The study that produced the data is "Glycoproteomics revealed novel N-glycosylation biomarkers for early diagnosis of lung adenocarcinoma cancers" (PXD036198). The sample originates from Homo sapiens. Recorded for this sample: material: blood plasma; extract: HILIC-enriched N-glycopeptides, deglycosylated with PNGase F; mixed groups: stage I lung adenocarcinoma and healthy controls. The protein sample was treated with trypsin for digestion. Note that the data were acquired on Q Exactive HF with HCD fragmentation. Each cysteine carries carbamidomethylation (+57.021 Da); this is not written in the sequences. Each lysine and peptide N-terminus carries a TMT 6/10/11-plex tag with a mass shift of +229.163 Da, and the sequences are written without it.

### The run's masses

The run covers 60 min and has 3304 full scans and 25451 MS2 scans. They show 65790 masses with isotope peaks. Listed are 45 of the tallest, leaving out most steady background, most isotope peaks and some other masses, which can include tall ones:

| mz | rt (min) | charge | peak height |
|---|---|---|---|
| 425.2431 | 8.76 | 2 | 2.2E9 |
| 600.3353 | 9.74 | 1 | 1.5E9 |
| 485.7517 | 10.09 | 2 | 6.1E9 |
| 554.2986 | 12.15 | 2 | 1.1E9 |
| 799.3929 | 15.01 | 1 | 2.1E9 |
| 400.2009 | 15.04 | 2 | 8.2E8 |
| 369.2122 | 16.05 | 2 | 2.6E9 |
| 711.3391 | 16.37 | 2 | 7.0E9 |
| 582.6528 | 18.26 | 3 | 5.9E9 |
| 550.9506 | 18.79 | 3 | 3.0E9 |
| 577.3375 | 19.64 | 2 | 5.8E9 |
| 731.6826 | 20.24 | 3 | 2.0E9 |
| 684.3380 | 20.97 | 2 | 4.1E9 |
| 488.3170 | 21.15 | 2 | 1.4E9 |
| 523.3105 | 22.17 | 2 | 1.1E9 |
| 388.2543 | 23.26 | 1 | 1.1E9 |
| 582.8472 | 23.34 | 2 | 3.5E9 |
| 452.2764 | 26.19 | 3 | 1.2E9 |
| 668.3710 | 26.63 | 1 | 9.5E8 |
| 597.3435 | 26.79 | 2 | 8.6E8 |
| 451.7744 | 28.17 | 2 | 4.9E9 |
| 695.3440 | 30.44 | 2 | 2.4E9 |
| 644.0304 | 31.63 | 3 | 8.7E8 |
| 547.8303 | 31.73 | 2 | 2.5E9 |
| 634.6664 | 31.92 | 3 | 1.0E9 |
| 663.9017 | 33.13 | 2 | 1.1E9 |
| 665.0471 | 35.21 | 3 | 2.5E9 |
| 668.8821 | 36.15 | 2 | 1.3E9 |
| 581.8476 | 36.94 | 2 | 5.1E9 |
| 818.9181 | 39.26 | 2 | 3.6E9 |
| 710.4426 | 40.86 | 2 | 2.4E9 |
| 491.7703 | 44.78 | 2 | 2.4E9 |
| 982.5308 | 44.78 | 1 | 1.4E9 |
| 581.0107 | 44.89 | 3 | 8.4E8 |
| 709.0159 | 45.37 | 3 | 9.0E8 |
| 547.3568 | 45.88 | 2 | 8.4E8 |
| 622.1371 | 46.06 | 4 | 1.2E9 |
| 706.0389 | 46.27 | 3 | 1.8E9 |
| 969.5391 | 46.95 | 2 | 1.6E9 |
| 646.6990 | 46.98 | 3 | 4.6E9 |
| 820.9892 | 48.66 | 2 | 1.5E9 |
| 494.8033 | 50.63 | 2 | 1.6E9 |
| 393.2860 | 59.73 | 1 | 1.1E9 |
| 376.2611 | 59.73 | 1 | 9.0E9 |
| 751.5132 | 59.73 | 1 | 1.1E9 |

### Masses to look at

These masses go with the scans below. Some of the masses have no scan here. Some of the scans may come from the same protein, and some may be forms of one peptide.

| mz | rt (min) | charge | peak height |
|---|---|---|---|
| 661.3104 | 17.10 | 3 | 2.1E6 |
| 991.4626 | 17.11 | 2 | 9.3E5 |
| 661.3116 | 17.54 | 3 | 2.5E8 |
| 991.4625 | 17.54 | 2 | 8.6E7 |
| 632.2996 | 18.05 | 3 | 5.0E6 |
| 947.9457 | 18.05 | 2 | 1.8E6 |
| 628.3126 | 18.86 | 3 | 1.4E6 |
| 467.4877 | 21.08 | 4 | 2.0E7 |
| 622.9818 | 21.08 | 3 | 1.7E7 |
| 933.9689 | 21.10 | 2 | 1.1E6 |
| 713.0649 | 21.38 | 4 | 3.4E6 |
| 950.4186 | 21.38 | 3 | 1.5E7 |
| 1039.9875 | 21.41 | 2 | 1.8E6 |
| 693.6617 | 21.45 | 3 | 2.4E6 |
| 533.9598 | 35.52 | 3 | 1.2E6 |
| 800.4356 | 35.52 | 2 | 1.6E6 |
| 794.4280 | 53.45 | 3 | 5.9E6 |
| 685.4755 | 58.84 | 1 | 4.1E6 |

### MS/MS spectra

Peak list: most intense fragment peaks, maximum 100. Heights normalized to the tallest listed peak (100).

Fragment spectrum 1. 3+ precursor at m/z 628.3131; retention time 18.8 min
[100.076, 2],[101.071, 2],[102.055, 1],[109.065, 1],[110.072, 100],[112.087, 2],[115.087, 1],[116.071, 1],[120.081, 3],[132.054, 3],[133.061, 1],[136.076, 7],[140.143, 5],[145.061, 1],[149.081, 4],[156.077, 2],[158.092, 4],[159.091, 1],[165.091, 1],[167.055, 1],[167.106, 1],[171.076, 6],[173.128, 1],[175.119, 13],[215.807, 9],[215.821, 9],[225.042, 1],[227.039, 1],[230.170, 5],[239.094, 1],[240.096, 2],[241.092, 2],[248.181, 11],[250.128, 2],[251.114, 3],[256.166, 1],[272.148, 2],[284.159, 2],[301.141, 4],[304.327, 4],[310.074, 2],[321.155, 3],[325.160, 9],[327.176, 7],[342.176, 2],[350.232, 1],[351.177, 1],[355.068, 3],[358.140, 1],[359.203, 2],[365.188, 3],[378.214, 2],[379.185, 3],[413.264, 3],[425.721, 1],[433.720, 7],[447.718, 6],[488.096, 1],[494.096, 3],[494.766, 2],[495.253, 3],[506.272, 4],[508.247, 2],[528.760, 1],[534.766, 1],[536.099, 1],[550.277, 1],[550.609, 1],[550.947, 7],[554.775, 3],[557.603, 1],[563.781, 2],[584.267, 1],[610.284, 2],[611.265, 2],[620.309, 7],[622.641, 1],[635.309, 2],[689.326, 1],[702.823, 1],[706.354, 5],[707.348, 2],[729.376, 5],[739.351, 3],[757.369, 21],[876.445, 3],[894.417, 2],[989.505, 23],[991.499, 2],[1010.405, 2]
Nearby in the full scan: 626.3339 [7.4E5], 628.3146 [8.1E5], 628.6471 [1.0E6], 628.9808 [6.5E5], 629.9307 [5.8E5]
Peak assignments: 175.119 -> y1 +R, 359.203 -> y3 +PS, 506.272 -> y4 +F, 635.309 -> y5 +E, 706.354 -> y6 +A, 876.445 -> y8 +GI, 989.505 -> y9 +P(ox), 495.253 -> y9++, 563.781 -> y10++ +H, 620.309 -> b4, 757.369 -> b5 +H, 379.185 -> b5++, 894.417 -> b6 +H, 447.718 -> b6++, 689.326 -> b11++, 158.092 -> y1-NH3, 342.176 -> y3-NH3, 554.775 -> y10-H2O++, 739.351 -> b5-H2O, 729.376 -> a5, 622.641 -> precursor-NH3+++, 171.076 -> int. P(ox)G, 251.114 -> int. HP(ox), 284.159 -> int. P(ox)GI, 102.055 -> Imm-E, 110.072 -> Imm-H, 112.087 -> Imm-R-NH3, 120.081 -> Imm-F, 230.170 -> whole tag
Top candidate: ESSSHHP(ox)GIAEFPSR
Confidence: medium, 75%
Source protein: Fibrinogen alpha chain (FGA, P02671), if the peptide is right

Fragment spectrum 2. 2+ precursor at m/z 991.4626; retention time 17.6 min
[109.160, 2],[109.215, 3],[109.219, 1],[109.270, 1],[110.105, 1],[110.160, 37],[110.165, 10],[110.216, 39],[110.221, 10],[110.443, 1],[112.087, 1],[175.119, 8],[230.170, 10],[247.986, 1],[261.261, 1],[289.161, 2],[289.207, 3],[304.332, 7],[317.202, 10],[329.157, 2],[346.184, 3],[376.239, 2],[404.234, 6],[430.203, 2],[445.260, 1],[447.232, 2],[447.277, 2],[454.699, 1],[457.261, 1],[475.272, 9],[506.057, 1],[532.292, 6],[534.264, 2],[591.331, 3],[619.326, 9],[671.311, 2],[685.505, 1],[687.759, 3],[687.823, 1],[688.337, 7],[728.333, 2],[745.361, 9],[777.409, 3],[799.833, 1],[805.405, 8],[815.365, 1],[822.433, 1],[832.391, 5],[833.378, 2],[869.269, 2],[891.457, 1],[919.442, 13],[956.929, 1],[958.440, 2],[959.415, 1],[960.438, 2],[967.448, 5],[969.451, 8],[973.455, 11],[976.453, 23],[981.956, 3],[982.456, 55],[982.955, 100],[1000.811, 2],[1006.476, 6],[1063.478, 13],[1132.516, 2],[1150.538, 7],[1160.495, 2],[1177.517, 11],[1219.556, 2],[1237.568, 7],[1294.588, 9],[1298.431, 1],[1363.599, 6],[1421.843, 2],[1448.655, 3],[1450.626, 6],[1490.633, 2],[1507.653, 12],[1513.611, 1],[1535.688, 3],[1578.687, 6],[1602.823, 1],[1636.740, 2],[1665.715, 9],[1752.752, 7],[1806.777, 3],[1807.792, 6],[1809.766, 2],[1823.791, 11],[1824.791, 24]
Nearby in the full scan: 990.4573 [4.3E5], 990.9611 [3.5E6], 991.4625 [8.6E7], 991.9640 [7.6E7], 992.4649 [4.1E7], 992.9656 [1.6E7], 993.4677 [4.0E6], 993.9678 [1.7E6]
Peak assignments: 175.119 -> y1 +R, 289.161 -> y2 +N, 346.184 -> y3 +G, 447.232 -> y4 +T, 534.264 -> y5 +S, 688.337 -> y7 +PG, 745.361 -> y8 +G, 832.391 -> y9 +S, 976.453 -> y11 +GS, 1063.478 -> y12 +S, 1177.517 -> y13 +N, 1363.599 -> y14 +W, 1450.626 -> y15 +S, 1507.653 -> y16 +G, 1578.687 -> y17 +A, 1665.715 -> y18 +S, 317.202 -> b1 +S, 404.234 -> b2 +S, 475.272 -> b3 +A, 532.292 -> b4 +G, 619.326 -> b5 +S, 805.405 -> b6 +W, 919.442 -> b7 +N, 1006.476 -> b8 +S, 1150.538 -> b10 +GS, 1237.568 -> b11 +S, 1294.588 -> b12 +G, 1448.655 -> b14 +PG, 1535.688 -> b15 +S, 1636.740 -> b16 +T, 1807.792 -> b18 +GN, 329.157 -> y3-NH3, 430.203 -> y4-NH3, 671.311 -> y7-NH3, 728.333 -> y8-NH3, 815.365 -> y9-NH3, 958.440 -> y11-H2O, 959.415 -> y11-NH3, 1160.495 -> y13-NH3, 1490.633 -> y16-NH3, 457.261 -> b3-H2O, 1132.516 -> b10-H2O, 1219.556 -> b11-H2O, 289.207 -> a1, 376.239 -> a2, 447.277 -> a3, 591.331 -> a5, 777.409 -> a6, 891.457 -> a7, 982.456 -> precursor-H2O++, 982.955 -> precursor-NH3++, 112.087 -> Imm-R-NH3, 230.170 -> whole tag
Top candidate: SSAGSWNSGSSGPGSTGNR
Confidence: high, 99%
Source protein: Fibrinogen alpha chain (FGA, P02671)

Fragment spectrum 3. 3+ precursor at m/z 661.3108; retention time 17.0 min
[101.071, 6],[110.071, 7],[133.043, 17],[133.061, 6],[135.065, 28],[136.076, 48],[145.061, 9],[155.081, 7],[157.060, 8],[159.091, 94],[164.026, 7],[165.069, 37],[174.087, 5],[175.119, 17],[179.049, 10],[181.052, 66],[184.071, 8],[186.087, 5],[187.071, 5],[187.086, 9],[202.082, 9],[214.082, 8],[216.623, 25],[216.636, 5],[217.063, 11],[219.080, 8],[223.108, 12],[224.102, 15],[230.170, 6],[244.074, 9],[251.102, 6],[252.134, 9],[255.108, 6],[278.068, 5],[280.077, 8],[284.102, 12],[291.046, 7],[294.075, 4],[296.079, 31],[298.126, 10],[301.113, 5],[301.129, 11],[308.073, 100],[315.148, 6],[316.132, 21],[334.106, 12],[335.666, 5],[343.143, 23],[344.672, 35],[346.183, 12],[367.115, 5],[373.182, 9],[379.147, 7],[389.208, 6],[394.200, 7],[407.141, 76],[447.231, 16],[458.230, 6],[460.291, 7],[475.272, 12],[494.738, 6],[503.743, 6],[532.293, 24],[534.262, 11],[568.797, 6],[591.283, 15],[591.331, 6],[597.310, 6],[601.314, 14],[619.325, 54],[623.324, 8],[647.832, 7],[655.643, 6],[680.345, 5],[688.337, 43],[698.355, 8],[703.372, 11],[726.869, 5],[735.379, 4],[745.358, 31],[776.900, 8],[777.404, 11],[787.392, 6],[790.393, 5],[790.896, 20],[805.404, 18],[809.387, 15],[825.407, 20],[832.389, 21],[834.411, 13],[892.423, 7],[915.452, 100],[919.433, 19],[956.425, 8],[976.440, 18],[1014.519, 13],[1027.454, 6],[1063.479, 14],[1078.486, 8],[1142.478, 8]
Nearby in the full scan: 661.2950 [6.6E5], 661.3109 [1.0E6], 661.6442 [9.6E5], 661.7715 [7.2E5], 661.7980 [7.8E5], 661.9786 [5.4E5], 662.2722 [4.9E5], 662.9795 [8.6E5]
The same neutral mass as scan 2, in a different charge state. The peaks in common include that scan's y3, y4, y5, y7, y8, y9, y11 and y12.
Peak assignments: 175.119 -> y1 +R, 346.183 -> y3 +GN, 447.231 -> y4 +T, 534.262 -> y5 +S, 591.283 -> y6 +G, 688.337 -> y7 +P, 344.672 -> y7++, 745.358 -> y8 +G, 373.182 -> y8++, 832.389 -> y9 +S, 976.440 -> y11 +GS, 1063.479 -> y12 +S, 475.272 -> b3 +SSA, 532.293 -> b4 +G, 619.325 -> b5 +S, 805.404 -> b6 +W, 335.666 -> y7-H2O++, 601.314 -> b5-H2O, 787.392 -> b6-H2O, 591.331 -> a5, 777.404 -> a6, 159.091 -> Imm-W, 230.170 -> whole tag
Top candidate: SSAGSWNSGSSGPGSTGNR
Confidence: high, 99%
Source protein: Fibrinogen alpha chain (FGA, P02671)

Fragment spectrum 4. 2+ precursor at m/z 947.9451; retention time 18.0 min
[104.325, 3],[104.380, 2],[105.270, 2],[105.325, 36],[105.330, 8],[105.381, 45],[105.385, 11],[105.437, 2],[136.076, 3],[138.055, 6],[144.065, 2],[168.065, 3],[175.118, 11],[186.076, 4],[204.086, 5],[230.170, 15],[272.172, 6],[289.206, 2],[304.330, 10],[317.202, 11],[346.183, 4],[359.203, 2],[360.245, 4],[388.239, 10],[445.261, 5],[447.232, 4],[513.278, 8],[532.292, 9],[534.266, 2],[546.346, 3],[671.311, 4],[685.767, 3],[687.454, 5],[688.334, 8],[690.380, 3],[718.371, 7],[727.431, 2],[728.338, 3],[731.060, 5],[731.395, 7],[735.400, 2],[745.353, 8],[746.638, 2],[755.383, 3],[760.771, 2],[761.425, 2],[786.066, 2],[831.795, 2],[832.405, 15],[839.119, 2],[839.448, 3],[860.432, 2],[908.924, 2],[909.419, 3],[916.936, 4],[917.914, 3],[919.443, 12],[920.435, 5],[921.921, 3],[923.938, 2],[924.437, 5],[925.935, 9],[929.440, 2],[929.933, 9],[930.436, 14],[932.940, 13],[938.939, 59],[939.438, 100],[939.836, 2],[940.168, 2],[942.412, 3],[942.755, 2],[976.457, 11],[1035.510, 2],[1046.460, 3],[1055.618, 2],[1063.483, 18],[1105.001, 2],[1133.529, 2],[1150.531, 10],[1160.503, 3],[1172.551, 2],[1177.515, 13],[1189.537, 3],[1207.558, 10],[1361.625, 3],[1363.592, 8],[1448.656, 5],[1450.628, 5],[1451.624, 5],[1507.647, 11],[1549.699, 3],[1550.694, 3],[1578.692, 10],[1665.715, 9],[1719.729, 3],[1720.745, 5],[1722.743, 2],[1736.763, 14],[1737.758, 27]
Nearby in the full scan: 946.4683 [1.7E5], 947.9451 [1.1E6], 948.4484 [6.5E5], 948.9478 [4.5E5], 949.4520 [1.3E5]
Compared with scan 3, the neutral mass is about 87.03 Da lighter. Shared peaks include that scan's y1, y3, y4, y5, y7 and y8. Moved by the same mass: that scan's b3 to 388.239 (b2 here), b4 to 445.261 (b3 here), b5 to 532.292 (b4 here), b6 to 718.371 (b5 here).
Peak assignments: 175.118 -> y1 +R, 346.183 -> y3 +GN, 447.232 -> y4 +T, 534.266 -> y5 +S, 688.334 -> y7 +PG, 745.353 -> y8 +G, 1177.515 -> y13, 1363.592 -> y14 +W, 1450.628 -> y15 +S, 1507.647 -> y16 +G, 1578.692 -> y17 +A, 317.202 -> b1 +S, 388.239 -> b2 +A, 445.261 -> b3 +G, 532.292 -> b4 +S, 718.371 -> b5 +W, 832.405 -> b6 +N, 919.443 -> b7 +S, 976.457 -> b8 +G, 1063.483 -> b9 +S, 1150.531 -> b10 +S, 1207.558 -> b11 +G, 1361.625 -> b13 +PG, 1448.656 -> b14 +S, 1549.699 -> b15 +T, 1720.745 -> b17 +GN, 671.311 -> y7-NH3, 728.338 -> y8-NH3, 1160.503 -> y13-NH3, 1046.460 -> b9-NH3, 1189.537 -> b11-H2O, 289.206 -> a1, 360.245 -> a2, 690.380 -> a5, 1035.510 -> a9, 938.939 -> precursor-H2O++, 939.438 -> precursor-NH3++, 230.170 -> whole tag, 1451.624 -> y15 isotope, 1550.694 -> b15 isotope
Top candidate: SAGSWNSGSSGPGSTGNR
Confidence: high, 99%
Source protein: Fibrinogen alpha chain (FGA, P02671)

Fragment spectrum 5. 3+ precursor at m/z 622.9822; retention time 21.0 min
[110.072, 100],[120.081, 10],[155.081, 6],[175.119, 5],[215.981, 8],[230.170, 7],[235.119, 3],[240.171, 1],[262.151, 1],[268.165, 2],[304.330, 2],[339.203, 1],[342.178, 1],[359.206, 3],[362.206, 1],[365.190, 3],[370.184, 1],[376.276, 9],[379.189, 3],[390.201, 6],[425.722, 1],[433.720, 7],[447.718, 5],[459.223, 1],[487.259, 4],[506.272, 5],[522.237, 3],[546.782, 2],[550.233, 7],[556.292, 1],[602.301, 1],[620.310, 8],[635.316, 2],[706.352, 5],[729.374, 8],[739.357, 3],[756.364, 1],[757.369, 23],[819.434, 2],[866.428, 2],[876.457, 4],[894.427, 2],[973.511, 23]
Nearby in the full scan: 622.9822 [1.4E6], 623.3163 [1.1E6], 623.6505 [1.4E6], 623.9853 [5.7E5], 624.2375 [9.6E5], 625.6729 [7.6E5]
Peak assignments: 175.119 -> y1 +R, 262.151 -> y2 +S, 506.272 -> y4 +FP, 635.316 -> y5 +E, 706.352 -> y6 +A, 819.434 -> y7 +I, 876.457 -> y8 +G, 973.511 -> y9 +P, 487.259 -> y9++, 620.310 -> b4, 757.369 -> b5 +H, 379.189 -> b5++, 894.427 -> b6 +H, 447.718 -> b6++, 342.178 -> y3-NH3, 546.782 -> y10-H2O++, 602.301 -> b4-H2O, 739.357 -> b5-H2O, 370.184 -> b5-H2O++, 729.374 -> a5, 866.428 -> a6, 155.081 -> int. PG, 235.119 -> int. HP, 268.165 -> int. PGI, 339.203 -> int. PGIA, 110.072 -> Imm-H, 120.081 -> Imm-F, 230.170 -> whole tag
Top candidate: ESSSHHPGIAEFPSR
Confidence: high, 99%
Source protein: Fibrinogen alpha chain (FGA, P02671)

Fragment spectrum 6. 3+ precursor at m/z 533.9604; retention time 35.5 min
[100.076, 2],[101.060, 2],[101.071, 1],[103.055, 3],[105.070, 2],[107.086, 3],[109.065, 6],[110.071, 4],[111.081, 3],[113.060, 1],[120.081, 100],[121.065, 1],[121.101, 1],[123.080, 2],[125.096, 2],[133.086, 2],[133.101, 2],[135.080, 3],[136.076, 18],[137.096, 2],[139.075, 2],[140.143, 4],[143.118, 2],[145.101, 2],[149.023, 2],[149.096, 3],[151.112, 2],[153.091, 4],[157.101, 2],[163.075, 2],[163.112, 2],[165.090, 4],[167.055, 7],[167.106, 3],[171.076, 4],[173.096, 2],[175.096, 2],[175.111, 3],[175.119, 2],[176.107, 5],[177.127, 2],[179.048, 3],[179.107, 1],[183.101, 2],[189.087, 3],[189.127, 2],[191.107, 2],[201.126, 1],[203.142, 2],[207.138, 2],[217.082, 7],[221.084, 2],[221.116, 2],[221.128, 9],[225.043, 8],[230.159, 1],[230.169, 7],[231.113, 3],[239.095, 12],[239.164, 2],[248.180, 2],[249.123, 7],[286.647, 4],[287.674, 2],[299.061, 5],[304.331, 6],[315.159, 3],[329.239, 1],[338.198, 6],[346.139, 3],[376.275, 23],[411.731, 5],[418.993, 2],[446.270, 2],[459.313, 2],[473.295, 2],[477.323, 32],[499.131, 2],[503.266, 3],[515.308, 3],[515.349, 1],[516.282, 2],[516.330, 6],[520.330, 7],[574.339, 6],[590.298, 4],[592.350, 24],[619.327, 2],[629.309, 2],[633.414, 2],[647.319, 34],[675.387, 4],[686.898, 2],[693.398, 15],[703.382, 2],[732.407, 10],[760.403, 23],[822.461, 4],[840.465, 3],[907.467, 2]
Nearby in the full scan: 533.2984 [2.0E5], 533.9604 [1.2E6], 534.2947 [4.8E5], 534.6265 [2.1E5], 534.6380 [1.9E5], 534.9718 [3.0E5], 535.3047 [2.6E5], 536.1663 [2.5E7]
Peak assignments: 376.275 -> y1 +K, 477.323 -> y2 +T, 239.164 -> y2++, 592.350 -> y3 +N(deam), 693.398 -> y4 +T, 840.465 -> y5 +F, 503.266 -> b3 +GSE, 590.298 -> b4 +S, 647.319 -> b5 +G, 760.403 -> b6 +I, 907.467 -> b7 +F, 459.313 -> y2-H2O, 230.159 -> y2-H2O++, 574.339 -> y3-H2O, 287.674 -> y3-H2O++, 675.387 -> y4-H2O, 338.198 -> y4-H2O++, 822.461 -> y5-H2O, 411.731 -> y5-H2O++, 629.309 -> b5-H2O, 619.327 -> a5, 732.407 -> a6, 189.087 -> int. SE-CO, 217.082 -> int. SE, 221.128 -> int. FT-CO, 231.113 -> int. FT-H2O, 249.123 -> int. FT, 120.081 -> Imm-F, 230.169 -> whole tag
Top candidate: GSESGIFTN(deam)TK
Confidence: high, 99%
Source protein: Fibrinogen alpha chain (FGA, P02671)

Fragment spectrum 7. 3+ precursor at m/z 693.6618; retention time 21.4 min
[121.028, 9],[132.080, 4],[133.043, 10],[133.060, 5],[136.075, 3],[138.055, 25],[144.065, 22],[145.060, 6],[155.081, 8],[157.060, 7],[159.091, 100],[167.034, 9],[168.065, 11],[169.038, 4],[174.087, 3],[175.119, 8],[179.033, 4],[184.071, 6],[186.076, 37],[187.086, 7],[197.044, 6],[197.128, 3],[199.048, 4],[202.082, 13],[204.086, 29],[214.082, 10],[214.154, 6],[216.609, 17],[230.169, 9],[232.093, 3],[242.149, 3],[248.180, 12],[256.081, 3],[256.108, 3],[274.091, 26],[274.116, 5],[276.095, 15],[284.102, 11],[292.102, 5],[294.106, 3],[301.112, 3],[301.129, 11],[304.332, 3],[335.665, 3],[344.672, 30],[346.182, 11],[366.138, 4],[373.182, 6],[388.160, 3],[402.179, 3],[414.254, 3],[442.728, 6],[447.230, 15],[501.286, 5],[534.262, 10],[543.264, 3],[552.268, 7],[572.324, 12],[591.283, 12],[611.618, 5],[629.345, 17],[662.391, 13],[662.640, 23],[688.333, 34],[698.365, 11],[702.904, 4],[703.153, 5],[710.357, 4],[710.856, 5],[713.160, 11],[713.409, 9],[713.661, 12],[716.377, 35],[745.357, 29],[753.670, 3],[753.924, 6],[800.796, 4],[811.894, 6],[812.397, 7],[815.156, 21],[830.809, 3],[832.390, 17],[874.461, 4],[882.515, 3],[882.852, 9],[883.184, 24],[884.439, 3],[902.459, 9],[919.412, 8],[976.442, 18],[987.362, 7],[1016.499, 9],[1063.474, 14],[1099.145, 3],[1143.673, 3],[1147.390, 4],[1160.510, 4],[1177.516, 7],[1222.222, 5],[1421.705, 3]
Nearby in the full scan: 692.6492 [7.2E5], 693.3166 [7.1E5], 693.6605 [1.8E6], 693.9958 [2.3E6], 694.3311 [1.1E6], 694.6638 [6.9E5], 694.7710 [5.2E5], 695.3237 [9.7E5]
Compared with scan 2, the neutral mass is about 97.05 Da heavier. The peaks in common include scan 2's y4, y5, y7, y8, y9, y11, y12 and y13. Moved by the same mass: scan 2's b1 to 414.254 (b2 here), b2 to 501.286 (b3 here), b3 to 572.324 (b4 here), b4 to 629.345 (b5 here), b5 to 716.377 (b6 here).
Peak assignments: 175.119 -> y1 +R, 346.182 -> y3 +GN, 447.230 -> y4 +T, 534.262 -> y5 +S, 591.283 -> y6 +G, 688.333 -> y7 +P, 344.672 -> y7++, 745.357 -> y8 +G, 373.182 -> y8++, 832.390 -> y9 +S, 919.412 -> y10 +S, 976.442 -> y11 +G, 1063.474 -> y12 +S, 1177.516 -> y13 +N, 414.254 -> b2 +PS, 501.286 -> b3 +S, 572.324 -> b4 +A, 629.345 -> b5 +G, 716.377 -> b6 +S, 902.459 -> b7 +W, 1016.499 -> b8 +N, 335.665 -> y7-H2O++, 698.365 -> b6-H2O, 884.439 -> b7-H2O, 874.461 -> a7, 145.060 -> int. GS, 155.081 -> int. GP, 174.087 -> int. NS-CO, 184.071 -> int. NS-H2O, 202.082 -> int. NS, 214.082 -> int. SGS-H2O, 232.093 -> int. SGS, 256.108 -> int. SW-H2O, 274.116 -> int. SW, 301.129 -> int. WN, 388.160 -> int. SWN, 402.179 -> int. AGSW, 159.091 -> Imm-W, 230.169 -> whole tag
Top candidate: PSSAGSWNSGSSGPGSTGNR
Confidence: high, 99%
Source protein: Fibrinogen alpha chain (FGA, P02671)

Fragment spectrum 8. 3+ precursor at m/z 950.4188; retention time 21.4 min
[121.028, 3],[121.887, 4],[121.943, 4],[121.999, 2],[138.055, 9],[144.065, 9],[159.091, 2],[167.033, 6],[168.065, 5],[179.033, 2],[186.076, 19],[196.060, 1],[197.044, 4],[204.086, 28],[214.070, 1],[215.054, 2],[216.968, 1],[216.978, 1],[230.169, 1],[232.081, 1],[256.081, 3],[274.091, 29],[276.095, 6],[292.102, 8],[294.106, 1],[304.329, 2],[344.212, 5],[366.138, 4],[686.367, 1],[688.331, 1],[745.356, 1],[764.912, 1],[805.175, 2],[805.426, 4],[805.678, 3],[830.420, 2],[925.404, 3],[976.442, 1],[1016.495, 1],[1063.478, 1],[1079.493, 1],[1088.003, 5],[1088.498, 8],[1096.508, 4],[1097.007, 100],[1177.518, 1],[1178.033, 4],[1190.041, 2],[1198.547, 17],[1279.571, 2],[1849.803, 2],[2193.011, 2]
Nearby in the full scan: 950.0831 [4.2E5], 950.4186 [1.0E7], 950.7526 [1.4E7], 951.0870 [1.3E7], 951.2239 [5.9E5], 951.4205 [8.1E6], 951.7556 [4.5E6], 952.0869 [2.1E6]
Peak assignments: 688.331 -> y7, 745.356 -> y8 +G, 976.442 -> y11 +GSS, 1063.478 -> y12 +S, 1177.518 -> y13 +N, 1849.803 -> y20, 925.404 -> y20++, 344.212 -> b1 +N, 686.367 -> b5, 830.420 -> b7 +GS, 1016.495 -> b8 +W, 138.055 -> HexNAc fragment oxonium, 144.065 -> HexNAc fragment oxonium, 168.065 -> HexNAc-2H2O oxonium, 186.076 -> HexNAc-H2O oxonium, 204.086 -> HexNAc oxonium, 274.091 -> NeuAc-H2O oxonium, 292.102 -> NeuAc oxonium, 366.138 -> HexHexNAc oxonium, 1097.007 -> Y0++, 1198.547 -> Y1++, 2193.011 -> Y0, 159.091 -> Imm-W, 230.169 -> whole tag
Top candidate: NPSSAGSWNSGSSGPGSTGNR with O-linked sugar of composition HexNAc1Hex1NeuAc1 (+656.228 Da); the site is not settled
Confidence: fairly high, 90%
Source protein: Fibrinogen alpha chain (FGA, P02671)

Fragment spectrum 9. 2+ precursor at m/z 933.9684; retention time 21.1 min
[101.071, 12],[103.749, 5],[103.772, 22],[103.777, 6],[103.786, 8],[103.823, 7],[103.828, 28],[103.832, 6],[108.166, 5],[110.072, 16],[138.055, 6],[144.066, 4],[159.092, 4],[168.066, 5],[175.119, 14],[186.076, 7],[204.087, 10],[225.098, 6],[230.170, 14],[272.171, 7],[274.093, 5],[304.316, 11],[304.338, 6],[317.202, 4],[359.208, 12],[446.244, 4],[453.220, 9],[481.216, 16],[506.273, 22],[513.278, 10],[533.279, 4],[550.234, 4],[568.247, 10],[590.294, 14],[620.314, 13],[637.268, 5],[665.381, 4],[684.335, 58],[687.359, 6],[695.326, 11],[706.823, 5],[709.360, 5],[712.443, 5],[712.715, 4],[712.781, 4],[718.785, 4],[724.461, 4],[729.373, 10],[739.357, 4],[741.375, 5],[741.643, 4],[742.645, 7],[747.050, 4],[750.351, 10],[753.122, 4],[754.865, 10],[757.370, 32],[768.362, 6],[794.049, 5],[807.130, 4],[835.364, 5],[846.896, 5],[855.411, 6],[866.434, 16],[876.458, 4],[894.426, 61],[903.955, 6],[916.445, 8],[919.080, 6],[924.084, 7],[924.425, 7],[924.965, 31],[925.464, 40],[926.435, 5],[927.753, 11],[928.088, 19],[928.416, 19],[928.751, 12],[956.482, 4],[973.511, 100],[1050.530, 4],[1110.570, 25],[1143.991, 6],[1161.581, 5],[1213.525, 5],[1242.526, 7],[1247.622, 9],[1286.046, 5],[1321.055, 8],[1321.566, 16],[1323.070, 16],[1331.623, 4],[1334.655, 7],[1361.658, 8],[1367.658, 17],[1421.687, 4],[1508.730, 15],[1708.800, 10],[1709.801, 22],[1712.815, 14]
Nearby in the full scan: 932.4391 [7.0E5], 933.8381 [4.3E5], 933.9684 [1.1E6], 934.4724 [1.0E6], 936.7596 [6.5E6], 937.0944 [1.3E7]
The same neutral mass as scan 5, at another charge and at about the same time. Shared peaks include scan 5's b4, b5, b6, y1, y4, y8 and y9.
Peak assignments: 175.119 -> y1 +R, 506.273 -> y4 +FPS, 876.458 -> y8, 973.511 -> y9 +P, 1110.570 -> y10 +H, 1247.622 -> y11 +H, 1334.655 -> y12 +S, 1421.687 -> y13 +S, 359.208 -> b1 +E, 446.244 -> b2 +S, 533.279 -> b3 +S, 620.314 -> b4 +S, 757.370 -> b5 +H, 894.426 -> b6 +H, 1161.581 -> b9 +PGI, 1361.658 -> b11 +AE, 1508.730 -> b12 +F, 754.865 -> b12++, 956.482 -> y9-NH3, 739.357 -> b5-H2O, 729.373 -> a5, 866.434 -> a6, 924.965 -> precursor-H2O++, 925.464 -> precursor-NH3++, 110.072 -> Imm-H, 230.170 -> whole tag
Top candidate: ESSSHHPGIAEFPSR
Confidence: high, 99%
Source protein: Fibrinogen alpha chain (FGA, P02671)

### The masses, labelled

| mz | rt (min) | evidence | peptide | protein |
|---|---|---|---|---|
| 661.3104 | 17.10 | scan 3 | SSAGSWNSGSSGPGSTGNR | FGA |
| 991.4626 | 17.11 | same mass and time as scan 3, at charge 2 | SSAGSWNSGSSGPGSTGNR | FGA |
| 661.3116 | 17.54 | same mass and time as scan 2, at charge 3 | SSAGSWNSGSSGPGSTGNR | FGA |
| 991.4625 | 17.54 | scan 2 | SSAGSWNSGSSGPGSTGNR | FGA |
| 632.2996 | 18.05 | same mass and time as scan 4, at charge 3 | SAGSWNSGSSGPGSTGNR | FGA |
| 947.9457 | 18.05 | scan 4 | SAGSWNSGSSGPGSTGNR | FGA |
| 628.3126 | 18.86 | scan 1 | ESSSHHP(ox)GIAEFPSR (uncertain) | FGA, if the peptide is right |
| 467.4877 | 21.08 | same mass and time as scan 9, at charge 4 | ESSSHHPGIAEFPSR | FGA |
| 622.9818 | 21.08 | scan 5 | ESSSHHPGIAEFPSR | FGA |
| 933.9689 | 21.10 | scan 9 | ESSSHHPGIAEFPSR | FGA |
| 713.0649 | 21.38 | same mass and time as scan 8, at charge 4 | NPSSAGSWNSGSSGPGSTGNR, carrying O-linked sugar of composition HexNAc1Hex1NeuAc1 (+656.228 Da) at an undetermined site | FGA |
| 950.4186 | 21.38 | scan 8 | NPSSAGSWNSGSSGPGSTGNR with O-linked sugar of composition HexNAc1Hex1NeuAc1 (+656.228 Da); the site is not settled | FGA |
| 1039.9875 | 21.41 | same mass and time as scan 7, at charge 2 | PSSAGSWNSGSSGPGSTGNR | FGA |
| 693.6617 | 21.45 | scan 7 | PSSAGSWNSGSSGPGSTGNR | FGA |
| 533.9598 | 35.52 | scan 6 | GSESGIFTN(deam)TK | FGA |
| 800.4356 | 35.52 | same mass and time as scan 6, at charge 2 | GSESGIFTN(deam)TK | FGA |
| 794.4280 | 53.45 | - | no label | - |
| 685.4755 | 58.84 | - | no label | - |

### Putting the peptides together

- Scans 2, 3, 4, 5, 6, 7, 8 and 9: 6 peptides of Fibrinogen alpha chain (FGA, P02671). These scans cover residues 288-308 and 548-573 of its 866 residues. Scan 1 may belong here too.